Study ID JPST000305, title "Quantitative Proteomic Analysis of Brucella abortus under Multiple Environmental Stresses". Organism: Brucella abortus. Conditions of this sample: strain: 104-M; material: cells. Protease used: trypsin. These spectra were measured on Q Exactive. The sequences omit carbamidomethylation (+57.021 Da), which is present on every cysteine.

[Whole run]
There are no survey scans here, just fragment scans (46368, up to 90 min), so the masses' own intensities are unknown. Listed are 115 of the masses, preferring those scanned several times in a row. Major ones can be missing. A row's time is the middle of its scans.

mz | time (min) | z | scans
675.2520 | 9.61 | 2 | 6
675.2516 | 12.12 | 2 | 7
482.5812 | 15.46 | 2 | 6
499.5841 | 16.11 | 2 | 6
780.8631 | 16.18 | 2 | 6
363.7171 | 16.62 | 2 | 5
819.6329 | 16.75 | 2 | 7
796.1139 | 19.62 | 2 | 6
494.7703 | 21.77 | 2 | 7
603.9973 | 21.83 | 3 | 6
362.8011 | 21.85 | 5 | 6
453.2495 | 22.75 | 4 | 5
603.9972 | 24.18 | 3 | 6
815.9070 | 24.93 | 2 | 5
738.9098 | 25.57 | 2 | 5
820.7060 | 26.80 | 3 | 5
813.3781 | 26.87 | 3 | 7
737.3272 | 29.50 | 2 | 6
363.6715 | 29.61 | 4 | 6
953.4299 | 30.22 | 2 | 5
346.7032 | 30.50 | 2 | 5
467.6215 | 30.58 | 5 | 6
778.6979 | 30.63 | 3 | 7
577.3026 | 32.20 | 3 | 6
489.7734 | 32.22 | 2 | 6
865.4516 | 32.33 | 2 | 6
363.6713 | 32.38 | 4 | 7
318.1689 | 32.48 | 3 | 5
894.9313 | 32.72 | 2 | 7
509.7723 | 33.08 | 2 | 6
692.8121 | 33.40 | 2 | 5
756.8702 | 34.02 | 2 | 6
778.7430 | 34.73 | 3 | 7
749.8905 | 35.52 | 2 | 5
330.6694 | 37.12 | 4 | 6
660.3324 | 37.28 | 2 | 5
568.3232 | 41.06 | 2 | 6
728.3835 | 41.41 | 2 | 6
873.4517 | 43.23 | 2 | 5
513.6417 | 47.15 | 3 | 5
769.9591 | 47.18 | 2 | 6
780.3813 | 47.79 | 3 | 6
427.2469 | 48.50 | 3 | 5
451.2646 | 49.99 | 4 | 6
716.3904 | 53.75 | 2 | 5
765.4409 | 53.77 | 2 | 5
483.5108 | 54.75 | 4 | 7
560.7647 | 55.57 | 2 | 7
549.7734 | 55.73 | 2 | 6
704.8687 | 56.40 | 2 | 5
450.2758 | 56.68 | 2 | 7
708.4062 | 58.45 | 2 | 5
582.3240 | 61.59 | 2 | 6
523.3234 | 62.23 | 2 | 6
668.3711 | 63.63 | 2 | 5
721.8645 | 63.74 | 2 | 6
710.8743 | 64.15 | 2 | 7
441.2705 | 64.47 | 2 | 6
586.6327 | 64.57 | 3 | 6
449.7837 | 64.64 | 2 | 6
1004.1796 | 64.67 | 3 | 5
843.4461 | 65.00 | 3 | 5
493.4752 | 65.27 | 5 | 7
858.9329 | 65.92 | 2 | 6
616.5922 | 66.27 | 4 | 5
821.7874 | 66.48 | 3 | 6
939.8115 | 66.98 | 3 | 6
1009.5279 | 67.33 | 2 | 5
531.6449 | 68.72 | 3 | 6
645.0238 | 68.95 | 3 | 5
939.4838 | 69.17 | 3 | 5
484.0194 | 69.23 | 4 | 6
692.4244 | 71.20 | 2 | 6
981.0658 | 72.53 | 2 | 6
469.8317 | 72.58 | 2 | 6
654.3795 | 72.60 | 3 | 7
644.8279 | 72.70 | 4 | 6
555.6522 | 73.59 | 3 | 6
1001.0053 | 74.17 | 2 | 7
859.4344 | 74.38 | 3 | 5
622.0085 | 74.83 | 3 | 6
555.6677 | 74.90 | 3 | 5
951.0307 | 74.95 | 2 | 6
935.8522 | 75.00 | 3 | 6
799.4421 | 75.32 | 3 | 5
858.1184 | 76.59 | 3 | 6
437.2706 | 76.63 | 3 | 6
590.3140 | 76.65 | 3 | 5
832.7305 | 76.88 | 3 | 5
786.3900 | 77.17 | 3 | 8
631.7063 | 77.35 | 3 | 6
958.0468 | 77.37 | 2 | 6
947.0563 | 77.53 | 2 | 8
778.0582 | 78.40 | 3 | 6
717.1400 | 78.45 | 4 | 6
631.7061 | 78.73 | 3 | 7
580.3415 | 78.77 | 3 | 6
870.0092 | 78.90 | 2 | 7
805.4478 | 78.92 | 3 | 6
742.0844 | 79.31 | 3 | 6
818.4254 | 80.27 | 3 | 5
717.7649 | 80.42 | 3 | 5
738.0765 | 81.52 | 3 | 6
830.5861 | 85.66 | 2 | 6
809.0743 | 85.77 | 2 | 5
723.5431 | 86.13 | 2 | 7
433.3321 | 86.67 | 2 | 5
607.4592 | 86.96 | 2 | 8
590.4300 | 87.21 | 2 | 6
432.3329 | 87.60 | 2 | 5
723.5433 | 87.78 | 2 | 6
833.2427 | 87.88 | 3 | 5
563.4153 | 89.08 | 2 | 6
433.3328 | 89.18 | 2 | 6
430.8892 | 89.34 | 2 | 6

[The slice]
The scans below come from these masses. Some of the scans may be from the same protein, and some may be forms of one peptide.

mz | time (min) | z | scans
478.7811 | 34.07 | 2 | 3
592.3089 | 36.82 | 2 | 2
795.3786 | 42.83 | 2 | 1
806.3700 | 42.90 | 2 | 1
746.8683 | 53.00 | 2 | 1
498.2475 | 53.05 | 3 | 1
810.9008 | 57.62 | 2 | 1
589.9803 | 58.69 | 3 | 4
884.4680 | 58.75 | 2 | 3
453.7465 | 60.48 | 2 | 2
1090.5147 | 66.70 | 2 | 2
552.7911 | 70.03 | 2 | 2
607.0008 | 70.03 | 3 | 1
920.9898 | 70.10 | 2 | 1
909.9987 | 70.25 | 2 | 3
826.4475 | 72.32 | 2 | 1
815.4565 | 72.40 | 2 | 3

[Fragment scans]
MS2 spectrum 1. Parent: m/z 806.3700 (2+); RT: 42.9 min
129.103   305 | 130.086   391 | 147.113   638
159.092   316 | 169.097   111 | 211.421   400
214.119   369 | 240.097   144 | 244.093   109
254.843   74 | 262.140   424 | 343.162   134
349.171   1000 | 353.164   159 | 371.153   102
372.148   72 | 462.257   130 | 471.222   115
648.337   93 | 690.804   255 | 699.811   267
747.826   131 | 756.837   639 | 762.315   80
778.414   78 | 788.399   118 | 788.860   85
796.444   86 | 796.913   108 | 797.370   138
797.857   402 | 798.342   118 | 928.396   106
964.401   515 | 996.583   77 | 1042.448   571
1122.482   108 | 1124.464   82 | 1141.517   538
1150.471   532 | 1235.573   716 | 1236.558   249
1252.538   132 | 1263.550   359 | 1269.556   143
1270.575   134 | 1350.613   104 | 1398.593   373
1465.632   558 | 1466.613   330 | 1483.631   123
Sequences that fit: {"VNEQVNEEWISDK and a sodium ion in place of a proton (+21.982 Da), position not fixed by the fragments": "high, 90%"}
Source protein: NADH-quinone oxidoreductase (nuoG, Q57DU5)
Peak labels:
* 129.103 = y1-H2O
* 130.086 = y1-NH3
* 147.113 = y1
* 159.092 = immonium W
* 214.119 = b2
* 244.093 = internal NE
* 262.140 = y2
* 343.162 = b3
* 349.171 = y3
* 462.257 = y4
* 471.222 = b4
* 648.337 = y5
* 690.804 = y11-H2O²⁺
* 699.811 = y11²⁺
* 747.826 = y12-H2O²⁺
* 756.837 = y12²⁺
* 797.370 = precursor-H2O²⁺
* 797.857 = precursor-NH3²⁺
* 928.396 = y7
* 964.401 = b8
* 1042.448 = y8
* 1122.482 = a9
* 1141.517 = y9
* 1150.471 = b9
* 1235.573 = a10
* 1252.538 = y10-NH3
* 1263.550 = b10
* 1269.556 = y10
* 1350.613 = b11
* 1465.632 = b12

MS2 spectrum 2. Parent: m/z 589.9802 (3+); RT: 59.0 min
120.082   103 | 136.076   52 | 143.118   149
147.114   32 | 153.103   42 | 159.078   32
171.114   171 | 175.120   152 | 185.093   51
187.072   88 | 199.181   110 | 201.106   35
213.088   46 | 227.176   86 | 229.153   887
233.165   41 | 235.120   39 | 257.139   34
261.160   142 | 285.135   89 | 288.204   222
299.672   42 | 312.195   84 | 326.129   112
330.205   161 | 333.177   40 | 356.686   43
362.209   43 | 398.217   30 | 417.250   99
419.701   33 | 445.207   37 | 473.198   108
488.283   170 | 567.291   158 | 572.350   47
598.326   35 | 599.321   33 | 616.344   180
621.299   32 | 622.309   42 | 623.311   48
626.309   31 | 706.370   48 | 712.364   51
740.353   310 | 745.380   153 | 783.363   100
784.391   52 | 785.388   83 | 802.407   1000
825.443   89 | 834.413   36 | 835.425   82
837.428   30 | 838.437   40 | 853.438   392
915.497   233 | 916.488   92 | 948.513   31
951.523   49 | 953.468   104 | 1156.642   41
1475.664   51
Sequences that fit: {"MGHFPVALIGEQAELR": "very high, 99%"}
Source protein: NADH-quinone oxidoreductase (nuoG, Q57DU5)
Peak labels:
* 120.082 = immonium F
* 143.118 = internal VA-CO
* 159.078 = internal GE-CO
* 171.114 = internal VA
* 175.120 = y1
* 187.072 = internal GE
* 199.181 = internal LI-CO
* 227.176 = internal LI
* 257.139 = internal HF-CO
* 285.135 = internal HF
* 288.204 = y2
* 299.672 = y5-H2O²⁺
* 326.129 = b3
* 417.250 = y3
* 473.198 = b4
* 488.283 = y4
* 599.321 = y5-NH3
* 616.344 = y5
* 712.364 = a7
* 740.353 = b7
* 745.380 = y6
* 784.391 = y7-H2O
* 785.388 = y7-NH3
* 802.407 = y7
* 825.443 = a8
* 835.425 = b8-H2O
* 853.438 = b8
* 915.497 = y8
* 948.513 = b9-H2O

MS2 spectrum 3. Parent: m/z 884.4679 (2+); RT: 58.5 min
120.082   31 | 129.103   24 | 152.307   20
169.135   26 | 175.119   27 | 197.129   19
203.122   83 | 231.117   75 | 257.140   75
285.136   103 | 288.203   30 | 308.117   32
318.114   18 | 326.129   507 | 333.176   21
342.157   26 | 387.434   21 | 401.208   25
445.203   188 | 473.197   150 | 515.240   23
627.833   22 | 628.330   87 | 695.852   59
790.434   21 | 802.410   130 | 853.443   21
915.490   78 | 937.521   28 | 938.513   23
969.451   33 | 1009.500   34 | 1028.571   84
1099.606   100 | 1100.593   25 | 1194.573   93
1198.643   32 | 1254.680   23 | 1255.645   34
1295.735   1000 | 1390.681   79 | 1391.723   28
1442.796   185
Same neutral mass as scan 2, in a different charge state. The peaks in common include that scan's b3, b4, b8, y1, y2, y7 and y8.
Sequences that fit: {"MGHFPVALIGEQAELR": "very high, 99%"}
Source protein: NADH-quinone oxidoreductase (nuoG, Q57DU5)
Peak labels:
* 120.082 = immonium F
* 169.135 = internal PV-CO
* 175.119 = y1
* 197.129 = internal PV
* 257.140 = internal HF-CO
* 285.136 = internal HF
* 288.203 = y2
* 308.117 = b3-H2O
* 326.129 = b3
* 342.157 = internal GHF
* 445.203 = a4
* 473.197 = b4
* 790.434 = y14²⁺
* 802.410 = y7
* 853.443 = b8
* 915.490 = y8
* 1028.571 = y9
* 1099.606 = y10
* 1295.735 = y12
* 1442.796 = y13

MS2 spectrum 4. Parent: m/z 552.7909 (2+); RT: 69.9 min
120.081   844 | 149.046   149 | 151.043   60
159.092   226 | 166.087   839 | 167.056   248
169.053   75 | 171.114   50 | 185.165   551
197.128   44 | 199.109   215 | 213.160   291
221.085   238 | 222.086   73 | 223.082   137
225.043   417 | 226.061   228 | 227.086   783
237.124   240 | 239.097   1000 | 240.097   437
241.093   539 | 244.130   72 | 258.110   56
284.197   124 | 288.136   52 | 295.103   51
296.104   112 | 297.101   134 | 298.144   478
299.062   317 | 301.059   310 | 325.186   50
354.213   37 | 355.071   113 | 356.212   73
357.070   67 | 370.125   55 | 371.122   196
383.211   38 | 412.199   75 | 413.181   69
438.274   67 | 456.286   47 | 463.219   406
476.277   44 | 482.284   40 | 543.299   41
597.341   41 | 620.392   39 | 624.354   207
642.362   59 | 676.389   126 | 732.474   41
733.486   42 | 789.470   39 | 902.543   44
Sequences that fit: {"LVAATWPEAF": "very high, 99%"}
Source protein: NADH-quinone oxidoreductase (nuoG, Q57DU5)
Peak labels:
* 120.081 = immonium F
* 159.092 = immonium W
* 166.087 = y1
* 185.165 = a2
* 213.160 = b2
* 237.124 = y2
* 244.130 = internal AAT
* 284.197 = b3
* 413.181 = internal WPE
* 438.274 = b5-H2O
* 456.286 = b5
* 463.219 = y4
* 624.354 = b6-H2O
* 642.362 = b6

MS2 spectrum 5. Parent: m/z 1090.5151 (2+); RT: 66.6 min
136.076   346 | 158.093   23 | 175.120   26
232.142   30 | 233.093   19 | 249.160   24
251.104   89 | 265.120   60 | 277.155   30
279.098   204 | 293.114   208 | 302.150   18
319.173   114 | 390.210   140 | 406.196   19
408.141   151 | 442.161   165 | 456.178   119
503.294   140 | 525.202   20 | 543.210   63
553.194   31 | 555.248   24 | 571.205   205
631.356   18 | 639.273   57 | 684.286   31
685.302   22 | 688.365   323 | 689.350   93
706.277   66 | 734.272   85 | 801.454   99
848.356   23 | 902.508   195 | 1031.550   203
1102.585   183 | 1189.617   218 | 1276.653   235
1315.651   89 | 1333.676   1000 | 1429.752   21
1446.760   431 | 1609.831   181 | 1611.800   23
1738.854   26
Sequences that fit: {"YDYEYLGSSAETLGQLASGR": "very high, 99%"}
Source protein: NADH-quinone oxidoreductase (nuoG, Q57DU5)
Peak labels:
* 136.076 = immonium Y
* 158.093 = y1-NH3
* 175.120 = y1
* 232.142 = y2
* 249.160 = internal YL-CO
* 251.104 = a2
* 265.120 = internal YE-CO
* 277.155 = internal YL
* 279.098 = b2
* 293.114 = internal YE
* 302.150 = y3-NH3
* 319.173 = y3
* 390.210 = y4
* 406.196 = internal EYL
* 408.141 = internal DYE
* 442.161 = b3
* 456.178 = internal YEY
* 503.294 = y5
* 543.210 = a4
* 553.194 = b4-H2O
* 571.205 = b4
* 631.356 = y6
* 706.277 = a5
* 734.272 = b5
* 801.454 = y8
* 902.508 = y9
* 1031.550 = y10
* 1102.585 = y11
* 1189.617 = y12
* 1276.653 = y13
* 1315.651 = y14-H2O
* 1333.676 = y14
* 1446.760 = y15
* 1609.831 = y16
* 1738.854 = y17

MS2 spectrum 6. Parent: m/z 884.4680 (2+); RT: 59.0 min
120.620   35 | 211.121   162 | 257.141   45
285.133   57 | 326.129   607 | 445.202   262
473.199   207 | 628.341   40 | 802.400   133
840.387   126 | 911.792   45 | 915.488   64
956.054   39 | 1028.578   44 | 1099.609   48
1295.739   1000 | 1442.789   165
The same precursor as scan 3 and at about the same time. Recurring here: that scan's b3, b4, y7, y8, y9, y10, y12 and y13.
Sequences that fit: {"MGHFPVALIGEQAELR": "high, 90%"}
Source protein: NADH-quinone oxidoreductase (nuoG, Q57DU5)
Peak labels:
* 257.141 = internal HF-CO
* 285.133 = internal HF
* 326.129 = b3
* 445.202 = a4
* 473.199 = b4
* 802.400 = y7
* 915.488 = y8
* 1028.578 = y9
* 1099.609 = y10
* 1295.739 = y12
* 1442.789 = y13

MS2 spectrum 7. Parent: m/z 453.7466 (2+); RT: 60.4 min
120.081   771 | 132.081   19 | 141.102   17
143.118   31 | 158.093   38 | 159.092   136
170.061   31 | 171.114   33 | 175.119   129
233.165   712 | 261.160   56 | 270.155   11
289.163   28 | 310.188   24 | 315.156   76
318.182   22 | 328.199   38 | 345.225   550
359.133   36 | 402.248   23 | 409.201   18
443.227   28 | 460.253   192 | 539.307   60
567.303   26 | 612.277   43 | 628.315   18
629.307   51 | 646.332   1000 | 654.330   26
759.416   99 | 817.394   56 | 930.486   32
Sequences that fit: {"FIWDGLR": "very high, 99%"}
Source protein: NADH-quinone oxidoreductase (nuoG, Q57DU5)
Peak labels:
* 120.081 = immonium F
* 158.093 = y1-NH3
* 159.092 = immonium W
* 175.119 = y1
* 233.165 = a2
* 261.160 = b2
* 315.156 = y5-NH3²⁺
* 328.199 = y3-NH3
* 345.225 = y3
* 359.133 = internal WDG
* 443.227 = y4-NH3
* 460.253 = y4
* 629.307 = y5-NH3
* 646.332 = y5
* 759.416 = y6
Apparently also in the isolation window: LGLFLYDHLGGR [z=3] - b2 171.114, y3 289.163, y4 402.248, y5 539.307, y6 654.330, y7 817.394, y8 930.486

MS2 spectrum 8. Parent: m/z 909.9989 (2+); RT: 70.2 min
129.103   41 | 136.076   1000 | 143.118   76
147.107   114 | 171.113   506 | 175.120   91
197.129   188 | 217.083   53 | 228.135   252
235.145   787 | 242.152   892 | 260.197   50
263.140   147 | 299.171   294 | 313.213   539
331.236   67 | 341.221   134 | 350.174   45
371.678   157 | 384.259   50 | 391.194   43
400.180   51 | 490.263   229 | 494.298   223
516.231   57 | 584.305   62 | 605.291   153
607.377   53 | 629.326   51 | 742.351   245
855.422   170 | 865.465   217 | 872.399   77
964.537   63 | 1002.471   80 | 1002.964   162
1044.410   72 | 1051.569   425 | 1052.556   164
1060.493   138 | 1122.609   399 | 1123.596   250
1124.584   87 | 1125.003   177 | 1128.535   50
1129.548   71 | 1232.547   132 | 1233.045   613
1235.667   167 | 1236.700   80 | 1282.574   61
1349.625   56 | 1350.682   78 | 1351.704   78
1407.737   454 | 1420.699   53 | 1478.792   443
Sequences that fit: {"IGAVAGDLASVEEIYALK": "very high, 99%"}
Source protein: NADH-quinone oxidoreductase (nuoG, Q57DU5)
Peak labels:
* 129.103 = y1-H2O
* 136.076 = immonium Y
* 143.118 = a2
* 171.113 = b2
* 228.135 = internal GAV
* 242.152 = b3
* 260.197 = y2
* 299.171 = internal GAVA
* 331.236 = y3
* 341.221 = b4
* 494.298 = y4
* 584.305 = b7
* 607.377 = y5
* 865.465 = y7
* 964.537 = y8
* 1051.569 = y9
* 1122.609 = y10
* 1407.737 = y13
* 1478.792 = y14

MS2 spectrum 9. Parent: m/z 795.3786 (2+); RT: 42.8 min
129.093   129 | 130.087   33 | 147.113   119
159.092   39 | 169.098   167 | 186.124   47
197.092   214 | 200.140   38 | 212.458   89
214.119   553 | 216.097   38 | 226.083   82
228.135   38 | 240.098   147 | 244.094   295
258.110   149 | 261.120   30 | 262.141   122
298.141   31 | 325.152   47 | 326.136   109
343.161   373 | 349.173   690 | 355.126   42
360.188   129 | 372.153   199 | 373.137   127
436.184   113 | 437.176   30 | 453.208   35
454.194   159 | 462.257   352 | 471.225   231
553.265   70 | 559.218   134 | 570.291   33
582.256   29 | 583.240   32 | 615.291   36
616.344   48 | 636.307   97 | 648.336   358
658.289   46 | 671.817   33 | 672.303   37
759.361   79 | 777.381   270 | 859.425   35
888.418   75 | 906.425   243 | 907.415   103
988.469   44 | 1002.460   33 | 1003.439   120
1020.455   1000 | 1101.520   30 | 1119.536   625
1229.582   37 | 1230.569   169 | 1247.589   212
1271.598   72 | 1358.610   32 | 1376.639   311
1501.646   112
Compared with scan 1, this peptide measures about 21.98 Da lighter. The peaks in common include scan 1's b2, b3, b4, y1, y2, y3, y4 and y5. Moved by the same mass: that scan's y7 to 906.425, y8 to 1020.455, y9 to 1119.536, y10 to 1247.589.
Sequences that fit: {"VNEQVNEEWISDK": "very high, 99%"}
Source protein: NADH-quinone oxidoreductase (nuoG, Q57DU5)
Peak labels:
* 130.087 = y1-NH3
* 147.113 = y1
* 159.092 = immonium W
* 186.124 = a2
* 197.092 = b2-NH3
* 200.140 = internal QV-CO
* 214.119 = b2
* 216.097 = internal NE-CO
* 226.083 = internal NE-H2O
* 228.135 = internal QV
* 240.098 = internal EQ-H2O
* 244.094 = internal NE
* 258.110 = internal EQ
* 262.141 = y2
* 325.152 = b3-H2O
* 326.136 = b3-NH3
* 343.161 = b3
* 349.173 = y3
* 355.126 = internal NEE-H2O
* 372.153 = internal NEQ
* 373.137 = internal NEE
* 453.208 = b4-H2O
* 454.194 = b4-NH3
* 462.257 = y4
* 471.225 = b4
* 553.265 = b5-NH3
* 559.218 = internal NEEW
* 570.291 = b5
* 615.291 = y10-H2O²⁺
* 648.336 = y5
* 759.361 = y6-H2O
* 777.381 = y6
* 888.418 = y7-H2O
* 906.425 = y7
* 1002.460 = y8-H2O
* 1003.439 = y8-NH3
* 1020.455 = y8
* 1101.520 = y9-H2O
* 1119.536 = y9
* 1229.582 = y10-H2O
* 1230.569 = y10-NH3
* 1247.589 = y10
* 1358.610 = y11-H2O
* 1376.639 = y11
Apparently also in the isolation window: FTAPWENEPTDRK [z=2] - y5 616.344, y7 859.425, y8 988.469, y10 1271.598

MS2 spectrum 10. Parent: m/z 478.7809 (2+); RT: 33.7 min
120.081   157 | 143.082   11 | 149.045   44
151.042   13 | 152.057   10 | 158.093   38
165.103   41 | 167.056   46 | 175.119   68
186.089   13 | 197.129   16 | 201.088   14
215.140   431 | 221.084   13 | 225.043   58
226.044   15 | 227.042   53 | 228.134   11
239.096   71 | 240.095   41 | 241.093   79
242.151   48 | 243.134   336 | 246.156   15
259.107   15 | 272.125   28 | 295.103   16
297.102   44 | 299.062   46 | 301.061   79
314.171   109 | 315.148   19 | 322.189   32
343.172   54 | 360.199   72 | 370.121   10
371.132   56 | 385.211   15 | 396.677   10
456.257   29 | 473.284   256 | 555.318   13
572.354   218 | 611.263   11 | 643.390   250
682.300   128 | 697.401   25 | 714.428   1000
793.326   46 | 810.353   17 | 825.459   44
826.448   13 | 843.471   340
Sequences that fit: {"IEAAVLNAR": "very high, 99%"}
Source protein: NADH-quinone oxidoreductase (nuoG, Q57DU5)
Peak labels:
* 143.082 = internal AA
* 158.093 = y1-NH3
* 175.119 = y1
* 186.089 = internal NA
* 201.088 = internal EA
* 215.140 = a2
* 228.134 = internal LN
* 242.151 = internal AAV
* 243.134 = b2
* 246.156 = y2
* 272.125 = internal EAA
* 314.171 = b3
* 343.172 = y3-NH3
* 360.199 = y3
* 385.211 = b4
* 456.257 = y4-NH3
* 473.284 = y4
* 572.354 = y5
* 643.390 = y6
* 697.401 = y7-NH3
* 714.428 = y7
* 825.459 = y8-H2O
* 826.448 = y8-NH3
* 843.471 = y8

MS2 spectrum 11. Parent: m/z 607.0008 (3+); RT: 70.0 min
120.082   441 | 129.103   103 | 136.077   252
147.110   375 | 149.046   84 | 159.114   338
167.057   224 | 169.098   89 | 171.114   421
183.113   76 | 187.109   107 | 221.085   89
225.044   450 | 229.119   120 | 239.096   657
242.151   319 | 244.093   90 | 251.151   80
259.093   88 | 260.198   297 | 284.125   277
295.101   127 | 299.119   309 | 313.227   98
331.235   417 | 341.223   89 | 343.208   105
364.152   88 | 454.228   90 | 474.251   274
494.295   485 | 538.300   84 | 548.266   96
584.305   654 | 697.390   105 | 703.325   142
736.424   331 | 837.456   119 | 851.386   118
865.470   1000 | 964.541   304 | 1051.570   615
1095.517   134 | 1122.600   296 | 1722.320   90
The same neutral mass as scan 8, at another charge and at about the same time. Shared peaks include scan 8's b7, y2, y3, y4, y7, y8, y9 and y10.
Sequences that fit: {"IGAVAGDLASVEEIYALK": "very high, 99%"}
Source protein: NADH-quinone oxidoreductase (nuoG, Q57DU5)
Peak labels:
* 129.103 = y1-H2O
* 136.077 = immonium Y
* 147.110 = y1
* 159.114 = internal SV-CO
* 169.098 = internal SV-H2O
* 171.114 = b2
* 187.109 = internal SV
* 229.119 = internal DL
* 242.151 = b3
* 244.093 = internal AGD
* 259.093 = internal EE
* 260.198 = y2
* 331.235 = y3
* 341.223 = b4
* 474.251 = y8-NH3²⁺
* 494.295 = y4
* 584.305 = b7
* 697.390 = b8
* 736.424 = y6
* 837.456 = b10-H2O
* 865.470 = y7
* 964.541 = y8
* 1051.570 = y9
* 1122.600 = y10

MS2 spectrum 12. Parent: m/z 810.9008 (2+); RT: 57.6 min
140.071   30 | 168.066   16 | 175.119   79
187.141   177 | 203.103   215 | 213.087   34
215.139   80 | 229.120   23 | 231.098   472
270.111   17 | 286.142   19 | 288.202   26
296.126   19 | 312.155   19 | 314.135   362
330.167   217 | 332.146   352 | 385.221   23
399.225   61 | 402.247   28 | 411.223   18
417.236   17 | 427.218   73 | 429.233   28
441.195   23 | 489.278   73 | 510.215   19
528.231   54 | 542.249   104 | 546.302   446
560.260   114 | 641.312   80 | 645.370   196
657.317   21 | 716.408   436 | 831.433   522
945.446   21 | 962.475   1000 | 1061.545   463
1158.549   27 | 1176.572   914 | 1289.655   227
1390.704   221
Sequences that fit: {"TETIDVMDAVGSNIR": "very high, 99%"}
Source protein: NADH-quinone oxidoreductase (nuoG, Q57DU5)
Peak labels:
* 175.119 = y1
* 203.103 = a2
* 213.087 = b2-H2O
* 215.139 = internal TI
* 229.120 = internal ID
* 231.098 = b2
* 286.142 = internal DAV
* 288.202 = y2
* 312.155 = internal TID-H2O
* 314.135 = b3-H2O
* 330.167 = internal TID
* 332.146 = b3
* 385.221 = y3-NH3
* 402.247 = y3
* 427.218 = b4-H2O
* 429.233 = internal TIDV
* 489.278 = y4
* 542.249 = b5-H2O
* 546.302 = y5
* 560.260 = b5
* 641.312 = b6-H2O
* 645.370 = y6
* 716.408 = y7
* 831.433 = y8
* 945.446 = y9-NH3
* 962.475 = y9
* 1061.545 = y10
* 1176.572 = y11
* 1289.655 = y12
* 1390.704 = y13

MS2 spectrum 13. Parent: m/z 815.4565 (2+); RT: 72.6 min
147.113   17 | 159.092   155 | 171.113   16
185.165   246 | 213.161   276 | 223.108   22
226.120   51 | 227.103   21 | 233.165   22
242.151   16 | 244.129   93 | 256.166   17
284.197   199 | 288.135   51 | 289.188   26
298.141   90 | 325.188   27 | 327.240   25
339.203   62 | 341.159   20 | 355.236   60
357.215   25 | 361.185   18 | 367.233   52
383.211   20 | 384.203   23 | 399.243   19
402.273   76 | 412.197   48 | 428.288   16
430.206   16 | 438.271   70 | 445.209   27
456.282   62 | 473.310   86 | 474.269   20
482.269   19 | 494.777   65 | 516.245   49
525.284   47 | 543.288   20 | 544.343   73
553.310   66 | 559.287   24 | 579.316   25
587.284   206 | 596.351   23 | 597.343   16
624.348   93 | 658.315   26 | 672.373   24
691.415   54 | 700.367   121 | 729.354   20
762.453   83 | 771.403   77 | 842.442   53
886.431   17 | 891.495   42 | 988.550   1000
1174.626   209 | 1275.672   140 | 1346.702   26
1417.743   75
Against scan 4, this peptide measures about 525.33 Da heavier. Shared peaks include scan 4's b2, b3 and b5. Shifted by that mass: that scan's y1 to 691.415 (y7 here), y2 to 762.453 (y8 here), y4 to 988.550 (y10 here).
Sequences that fit: {"LVAATWPEAFAAIAAK": "very high, 99%"}
Source protein: NADH-quinone oxidoreductase (nuoG, Q57DU5)
Peak labels:
* 147.113 = y1
* 159.092 = immonium W
* 171.113 = internal VA
* 185.165 = a2
* 213.161 = b2
* 226.120 = internal AAT-H2O
* 227.103 = internal PE
* 242.151 = internal VAA
* 244.129 = internal AAT
* 256.166 = internal AAI
* 284.197 = b3
* 288.135 = internal TW
* 289.188 = y3
* 298.141 = internal PEA
* 327.240 = a4
* 355.236 = b4
* 361.185 = internal AFAA
* 402.273 = y4
* 428.288 = a5
* 430.206 = internal AATW
* 438.271 = b5-H2O
* 445.209 = internal PEAF
* 456.282 = b5
* 473.310 = y5
* 494.777 = y10²⁺
* 516.245 = internal PEAFA
* 544.343 = y6
* 587.284 = internal PEAFAA
* 624.348 = b6-H2O
* 691.415 = y7
* 700.367 = y14-H2O²⁺
* 762.453 = y8
* 891.495 = y9
* 988.550 = y10
* 1174.626 = y11
* 1275.672 = y12
* 1346.702 = y13
* 1417.743 = y14

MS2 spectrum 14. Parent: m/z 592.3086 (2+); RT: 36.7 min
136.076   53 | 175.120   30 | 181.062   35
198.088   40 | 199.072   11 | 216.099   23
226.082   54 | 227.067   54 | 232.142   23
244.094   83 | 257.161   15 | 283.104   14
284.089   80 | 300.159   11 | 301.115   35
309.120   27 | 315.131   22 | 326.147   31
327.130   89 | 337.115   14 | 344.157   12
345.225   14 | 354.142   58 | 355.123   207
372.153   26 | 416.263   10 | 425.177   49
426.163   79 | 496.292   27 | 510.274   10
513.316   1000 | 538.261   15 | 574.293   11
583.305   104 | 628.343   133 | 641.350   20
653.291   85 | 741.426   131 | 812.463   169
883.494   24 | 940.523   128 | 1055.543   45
Sequences that fit: {"QDGAALDPALGR": "very high, 99%"}
Source protein: NADH-quinone oxidoreductase (nuoG, Q57DU5)
Peak labels:
* 175.120 = y1
* 216.099 = a2
* 226.082 = b2-H2O
* 227.067 = b2-NH3
* 232.142 = y2
* 244.094 = b2
* 283.104 = b3-H2O
* 284.089 = b3-NH3
* 300.159 = internal ALD
* 301.115 = b3
* 315.131 = internal DGAA
* 344.157 = a4
* 345.225 = y3
* 354.142 = b4-H2O
* 355.123 = b4-NH3
* 372.153 = b4
* 416.263 = y4
* 425.177 = b5-H2O
* 426.163 = b5-NH3
* 496.292 = y5-NH3
* 513.316 = y5
* 538.261 = b6-H2O
* 583.305 = precursor-H2O²⁺
* 628.343 = y6
* 653.291 = b7-H2O
* 741.426 = y7
* 812.463 = y8
* 883.494 = y9
* 940.523 = y10
* 1055.543 = y11

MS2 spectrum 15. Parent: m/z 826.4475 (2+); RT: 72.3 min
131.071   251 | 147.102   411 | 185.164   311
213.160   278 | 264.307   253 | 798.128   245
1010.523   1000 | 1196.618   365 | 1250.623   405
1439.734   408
Sequences that fit: {"LVAATWPEAFAAIAAK + a sodium ion in place of a proton (+21.982 Da) (site open)": "low, 40%", "another sequence or form": "low, 60%"}
Source protein: NADH-quinone oxidoreductase (nuoG, Q57DU5), if the peptide is right
Peak labels:
* 185.164 = a2
* 213.160 = b2
* 1010.523 = y10
* 1196.618 = y11
* 1250.623 = b12
* 1439.734 = y14

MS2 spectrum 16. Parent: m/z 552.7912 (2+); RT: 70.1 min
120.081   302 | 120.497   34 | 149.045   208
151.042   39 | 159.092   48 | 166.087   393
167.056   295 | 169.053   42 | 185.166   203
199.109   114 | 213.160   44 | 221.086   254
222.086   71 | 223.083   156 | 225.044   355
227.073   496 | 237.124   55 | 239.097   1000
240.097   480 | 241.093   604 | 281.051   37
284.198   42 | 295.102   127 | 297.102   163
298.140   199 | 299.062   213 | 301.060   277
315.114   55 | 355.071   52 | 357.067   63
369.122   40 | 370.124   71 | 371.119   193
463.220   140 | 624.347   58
The same precursor as scan 4 and at about the same time. Recurring here: scan 4's b2, b3, y1, y2 and y4.
Sequences that fit: {"LVAATWPEAF": "high, 85%", "another sequence or form": "very low, 15%"}
Source protein: NADH-quinone oxidoreductase (nuoG, Q57DU5)
Peak labels:
* 120.081 = immonium F
* 159.092 = immonium W
* 166.087 = y1
* 185.166 = a2
* 213.160 = b2
* 237.124 = y2
* 284.198 = b3
* 463.220 = y4
* 624.347 = b6-H2O

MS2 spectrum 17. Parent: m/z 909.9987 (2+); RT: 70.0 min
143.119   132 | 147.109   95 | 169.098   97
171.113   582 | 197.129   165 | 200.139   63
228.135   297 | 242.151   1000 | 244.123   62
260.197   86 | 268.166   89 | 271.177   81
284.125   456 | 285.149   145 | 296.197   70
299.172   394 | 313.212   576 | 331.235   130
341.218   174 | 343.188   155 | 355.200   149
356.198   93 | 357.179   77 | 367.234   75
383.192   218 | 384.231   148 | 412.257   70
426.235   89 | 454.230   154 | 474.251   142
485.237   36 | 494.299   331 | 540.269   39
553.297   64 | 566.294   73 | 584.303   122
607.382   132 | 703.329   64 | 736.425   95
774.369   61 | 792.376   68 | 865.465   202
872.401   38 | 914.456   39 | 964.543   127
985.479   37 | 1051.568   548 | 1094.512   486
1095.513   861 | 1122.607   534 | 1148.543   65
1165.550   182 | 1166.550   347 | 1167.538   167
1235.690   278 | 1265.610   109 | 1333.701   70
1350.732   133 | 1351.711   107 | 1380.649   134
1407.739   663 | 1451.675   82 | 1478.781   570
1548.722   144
The same precursor as scan 8 and at about the same time. The peaks in common include scan 8's y4, y5, y7, y8, y9, y10, y13 and y14.
Sequences that fit: {"IGAVAGDLASVEEIYALK": "very high, 99%"}
Source protein: NADH-quinone oxidoreductase (nuoG, Q57DU5)
Peak labels:
* 143.119 = a2
* 171.113 = b2
* 228.135 = internal GAV
* 242.151 = b3
* 260.197 = y2
* 299.172 = internal GAVA
* 331.235 = y3
* 341.218 = b4
* 357.179 = internal AGDL
* 412.257 = b5
* 494.299 = y4
* 553.297 = y10-NH3²⁺
* 566.294 = b7-H2O
* 584.303 = b7
* 607.382 = y5
* 736.425 = y6
* 865.465 = y7
* 964.543 = y8
* 1051.568 = y9
* 1122.607 = y10
* 1235.690 = y11
* 1333.701 = y12-NH3
* 1407.739 = y13
* 1478.781 = y14
Apparently also in the isolation window: LGVPADVAPFFNDMPAR [z=2] - b4 367.234, y4 474.251, y9 1094.512, y10 1165.550

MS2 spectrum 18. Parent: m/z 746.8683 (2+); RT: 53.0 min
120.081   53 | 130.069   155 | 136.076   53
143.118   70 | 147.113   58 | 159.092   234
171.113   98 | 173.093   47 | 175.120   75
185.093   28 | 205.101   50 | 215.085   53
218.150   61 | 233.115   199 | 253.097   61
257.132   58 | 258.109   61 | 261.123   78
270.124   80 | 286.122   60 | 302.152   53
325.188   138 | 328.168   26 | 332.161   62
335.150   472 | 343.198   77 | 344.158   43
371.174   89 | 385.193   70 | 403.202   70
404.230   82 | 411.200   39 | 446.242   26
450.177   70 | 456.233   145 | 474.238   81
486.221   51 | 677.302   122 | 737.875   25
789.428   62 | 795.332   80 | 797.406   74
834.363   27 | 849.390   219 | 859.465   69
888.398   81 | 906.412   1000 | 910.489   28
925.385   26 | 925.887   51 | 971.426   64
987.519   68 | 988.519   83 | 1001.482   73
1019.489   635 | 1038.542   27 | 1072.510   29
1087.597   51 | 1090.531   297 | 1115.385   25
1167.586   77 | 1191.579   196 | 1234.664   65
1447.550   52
Sequences that fit: {"GLMTALGTANIDCR": "very high, 99%"}
Source protein: NADH-quinone oxidoreductase (nuoG, Q57DU5)
Peak labels:
* 143.118 = a2
* 171.113 = b2
* 173.093 = internal TA
* 175.120 = y1
* 302.152 = b3
* 335.150 = y2
* 343.198 = internal TALG
* 344.158 = internal GTAN
* 385.193 = b4-H2O
* 403.202 = b4
* 446.242 = a5
* 450.177 = y3
* 474.238 = b5
* 677.302 = y5
* 849.390 = y7
* 888.398 = y8-H2O
* 906.412 = y8
* 1001.482 = y9-H2O
* 1019.489 = y9
* 1090.531 = y10
* 1191.579 = y11

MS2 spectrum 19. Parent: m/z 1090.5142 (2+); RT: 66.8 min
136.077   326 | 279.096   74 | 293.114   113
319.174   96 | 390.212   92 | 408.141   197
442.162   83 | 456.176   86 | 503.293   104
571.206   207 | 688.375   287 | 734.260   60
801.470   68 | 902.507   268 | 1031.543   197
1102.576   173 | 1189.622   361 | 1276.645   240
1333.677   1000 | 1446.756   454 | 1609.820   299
Same precursor as scan 5 and at about the same time. Shared peaks include that scan's y9, y10, y11, y12, y13, y14, y15 and y16.
Sequences that fit: {"YDYEYLGSSAETLGQLASGR": "very high, 99%"}
Source protein: NADH-quinone oxidoreductase (nuoG, Q57DU5)
Peak labels:
* 136.077 = immonium Y
* 279.096 = b2
* 293.114 = internal YE
* 319.174 = y3
* 390.212 = y4
* 408.141 = internal DYE
* 442.162 = b3
* 456.176 = internal YEY
* 503.293 = y5
* 571.206 = b4
* 688.375 = y7
* 734.260 = b5
* 801.470 = y8
* 902.507 = y9
* 1031.543 = y10
* 1102.576 = y11
* 1189.622 = y12
* 1276.645 = y13
* 1333.677 = y14
* 1446.756 = y15
* 1609.820 = y16

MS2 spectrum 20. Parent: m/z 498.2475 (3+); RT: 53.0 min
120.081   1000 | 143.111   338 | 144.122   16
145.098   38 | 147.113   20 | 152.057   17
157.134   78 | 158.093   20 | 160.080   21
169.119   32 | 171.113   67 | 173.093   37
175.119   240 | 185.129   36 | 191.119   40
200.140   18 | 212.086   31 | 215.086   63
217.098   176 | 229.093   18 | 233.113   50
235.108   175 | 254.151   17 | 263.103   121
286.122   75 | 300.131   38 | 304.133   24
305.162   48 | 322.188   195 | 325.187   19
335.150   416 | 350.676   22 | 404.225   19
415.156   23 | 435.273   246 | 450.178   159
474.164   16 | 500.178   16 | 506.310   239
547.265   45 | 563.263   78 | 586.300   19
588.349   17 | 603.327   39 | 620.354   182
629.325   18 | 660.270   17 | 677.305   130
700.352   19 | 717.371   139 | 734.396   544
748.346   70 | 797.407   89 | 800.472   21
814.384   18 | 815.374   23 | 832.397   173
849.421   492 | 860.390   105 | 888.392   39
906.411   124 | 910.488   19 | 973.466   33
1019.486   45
The same neutral mass as scan 18, at another charge and at about the same time. The peaks in common include scan 18's b2, y1, y2, y3, y5 and y8.
Sequences that fit: {"GLMTALGTANIDCR": "very high, 99%"}
Source protein: NADH-quinone oxidoreductase (nuoG, Q57DU5)
Peak labels:
* 158.093 = y1-NH3
* 171.113 = b2
* 175.119 = y1
* 286.122 = internal MTA-H2O
* 304.133 = internal MTA
* 335.150 = y2
* 450.178 = y3
* 563.263 = y4
* 677.305 = y5
* 748.346 = y6
* 906.411 = y8

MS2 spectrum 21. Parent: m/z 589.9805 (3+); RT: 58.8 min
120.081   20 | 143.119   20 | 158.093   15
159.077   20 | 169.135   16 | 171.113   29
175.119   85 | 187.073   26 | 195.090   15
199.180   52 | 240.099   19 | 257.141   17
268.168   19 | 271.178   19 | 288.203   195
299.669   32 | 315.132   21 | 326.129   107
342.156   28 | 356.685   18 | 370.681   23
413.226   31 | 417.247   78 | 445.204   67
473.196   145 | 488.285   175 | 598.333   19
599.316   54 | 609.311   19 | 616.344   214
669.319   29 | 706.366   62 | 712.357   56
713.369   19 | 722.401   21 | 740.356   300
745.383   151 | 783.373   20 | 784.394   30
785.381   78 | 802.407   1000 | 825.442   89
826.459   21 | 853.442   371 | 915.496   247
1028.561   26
The same precursor as scan 2 and at about the same time. The peaks in common include that scan's y1, y2, y3, y4, y5, y6, y7 and y8.
Sequences that fit: {"MGHFPVALIGEQAELR": "very high, 99%"}
Source protein: NADH-quinone oxidoreductase (nuoG, Q57DU5)
Peak labels:
* 120.081 = immonium F
* 143.119 = internal VA-CO
* 158.093 = y1-NH3
* 159.077 = internal GE-CO
* 171.113 = internal VA
* 175.119 = y1
* 187.073 = internal GE
* 195.090 = internal GH
* 268.168 = internal PVA
* 271.178 = y2-NH3
* 288.203 = y2
* 299.669 = y5-H2O²⁺
* 315.132 = internal GEQ
* 326.129 = b3
* 342.156 = internal GHF
* 370.681 = b7²⁺
* 417.247 = y3
* 445.204 = a4
* 473.196 = b4
* 488.285 = y4
* 598.333 = y5-H2O
* 599.316 = y5-NH3
* 616.344 = y5
* 669.319 = b6
* 712.357 = a7
* 740.356 = b7
* 745.383 = y6
* 784.394 = y7-H2O
* 785.381 = y7-NH3
* 802.407 = y7
* 825.442 = a8
* 853.442 = b8
* 915.496 = y8

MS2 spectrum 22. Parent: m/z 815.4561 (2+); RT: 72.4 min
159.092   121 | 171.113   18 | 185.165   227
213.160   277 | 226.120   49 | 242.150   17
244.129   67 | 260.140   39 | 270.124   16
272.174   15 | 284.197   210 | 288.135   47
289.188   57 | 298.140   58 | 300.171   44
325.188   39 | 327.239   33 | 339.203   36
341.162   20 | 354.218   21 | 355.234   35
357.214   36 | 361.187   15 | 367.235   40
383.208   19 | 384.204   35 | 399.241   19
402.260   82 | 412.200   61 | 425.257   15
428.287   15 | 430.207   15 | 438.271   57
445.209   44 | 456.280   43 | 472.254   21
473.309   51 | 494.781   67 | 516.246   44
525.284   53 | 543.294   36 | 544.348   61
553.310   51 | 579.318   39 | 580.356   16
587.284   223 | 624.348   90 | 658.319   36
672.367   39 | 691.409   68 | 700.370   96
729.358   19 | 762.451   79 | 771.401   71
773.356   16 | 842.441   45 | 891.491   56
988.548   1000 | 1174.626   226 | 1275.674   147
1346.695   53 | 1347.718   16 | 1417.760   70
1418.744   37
The same precursor as scan 13 and at about the same time. Shared peaks include that scan's y7, y8, y9, y10, y10²⁺, y11, y12 and y14.
Sequences that fit: {"LVAATWPEAFAAIAAK": "very high, 99%"}
Source protein: NADH-quinone oxidoreductase (nuoG, Q57DU5)
Peak labels:
* 159.092 = immonium W
* 171.113 = internal VA
* 185.165 = a2
* 213.160 = b2
* 226.120 = internal AAT-H2O
* 242.150 = internal VAA
* 244.129 = internal AAT
* 260.140 = internal TW-CO
* 270.124 = internal TW-H2O
* 284.197 = b3
* 288.135 = internal TW
* 289.188 = y3
* 298.140 = internal PEA
* 327.239 = a4
* 355.234 = b4
* 361.187 = internal AFAA
* 428.287 = a5
* 430.207 = internal AATW
* 438.271 = b5-H2O
* 445.209 = internal PEAF
* 456.280 = b5
* 473.309 = y5
* 494.781 = y10²⁺
* 516.246 = internal PEAFA
* 544.348 = y6
* 587.284 = internal PEAFAA
* 624.348 = b6-H2O
* 691.409 = y7
* 700.370 = y14-H2O²⁺
* 762.451 = y8
* 891.491 = y9
* 988.548 = y10
* 1174.626 = y11
* 1275.674 = y12
* 1417.760 = y14

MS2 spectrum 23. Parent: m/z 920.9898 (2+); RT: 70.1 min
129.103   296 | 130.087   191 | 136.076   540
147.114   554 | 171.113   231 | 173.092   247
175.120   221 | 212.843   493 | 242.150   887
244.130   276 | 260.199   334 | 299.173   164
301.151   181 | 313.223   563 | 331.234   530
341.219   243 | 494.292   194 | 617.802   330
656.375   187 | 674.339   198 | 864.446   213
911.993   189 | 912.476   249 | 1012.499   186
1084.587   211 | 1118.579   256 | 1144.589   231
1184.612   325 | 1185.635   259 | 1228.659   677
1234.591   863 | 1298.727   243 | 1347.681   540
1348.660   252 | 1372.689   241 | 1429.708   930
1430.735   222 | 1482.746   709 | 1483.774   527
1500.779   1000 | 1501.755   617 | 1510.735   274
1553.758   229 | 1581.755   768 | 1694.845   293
Against scan 8, this peptide measures about 21.98 Da heavier. Shared peaks include that scan's b2, b3, b4, y2, y3 and y4. Moved by the same mass: scan 8's y10 to 1144.589, y13 to 1429.708, y14 to 1500.779.
Sequences that fit: {"IGAVAGDLASVEEIYALK with a sodium ion in place of a proton (+21.982 Da); the site is not settled": "high, 90%"}
Source protein: NADH-quinone oxidoreductase (nuoG, Q57DU5)
Peak labels:
* 129.103 = y1-H2O
* 130.087 = y1-NH3
* 136.076 = immonium Y
* 147.114 = y1
* 171.113 = b2
* 242.150 = b3
* 260.199 = y2
* 299.173 = internal GAVA
* 313.223 = y3-H2O
* 331.234 = y3
* 341.219 = b4
* 494.292 = y4
* 864.446 = y17²⁺
* 911.993 = precursor-H2O²⁺
* 912.476 = precursor-NH3²⁺
* 1144.589 = y10
* 1234.591 = b13
* 1347.681 = b14
* 1372.689 = y12
* 1429.708 = y13
* 1482.746 = y14-H2O
* 1500.779 = y14
* 1510.735 = b15
* 1581.755 = b16
* 1694.845 = b17

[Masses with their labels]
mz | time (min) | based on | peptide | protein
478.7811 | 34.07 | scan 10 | IEAAVLNAR | nuoG
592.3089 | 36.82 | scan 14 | QDGAALDPALGR | nuoG
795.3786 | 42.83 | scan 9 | VNEQVNEEWISDK | nuoG
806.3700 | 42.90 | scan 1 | VNEQVNEEWISDK + a sodium ion in place of a proton (+21.982 Da) (site open) | nuoG
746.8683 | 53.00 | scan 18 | GLMTALGTANIDCR | nuoG
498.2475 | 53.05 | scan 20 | GLMTALGTANIDCR | nuoG
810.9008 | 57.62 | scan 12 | TETIDVMDAVGSNIR | nuoG
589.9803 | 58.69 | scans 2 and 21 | MGHFPVALIGEQAELR | nuoG
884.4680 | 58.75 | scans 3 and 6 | MGHFPVALIGEQAELR | nuoG
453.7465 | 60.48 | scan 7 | FIWDGLR | nuoG
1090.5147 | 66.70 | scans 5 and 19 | YDYEYLGSSAETLGQLASGR | nuoG
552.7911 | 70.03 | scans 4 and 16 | LVAATWPEAF | nuoG
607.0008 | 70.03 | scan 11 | IGAVAGDLASVEEIYALK | nuoG
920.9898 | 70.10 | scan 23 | IGAVAGDLASVEEIYALK with a sodium ion in place of a proton (+21.982 Da) (unlocalised) | nuoG
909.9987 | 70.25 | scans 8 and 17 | IGAVAGDLASVEEIYALK | nuoG
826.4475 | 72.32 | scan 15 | LVAATWPEAFAAIAAK with a sodium ion in place of a proton (+21.982 Da) (unlocalised) (only a guess) | nuoG, if the peptide is right
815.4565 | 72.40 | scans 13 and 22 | LVAATWPEAFAAIAAK | nuoG

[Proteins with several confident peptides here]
- Scans 1, 2, 3, 4, 5, 6, 7, 8, 9, 10, 11, 12, 13, 14, 16, 17, 18, 19, 20, 21, 22 and 23: 11 peptides of NADH-quinone oxidoreductase (nuoG, Q57DU5). These scans cover residues 227-241, 256-268, 271-277, 292-307, 316-359, 386-394 and 401-436 of its 694 residues. Scan 15 may belong here too.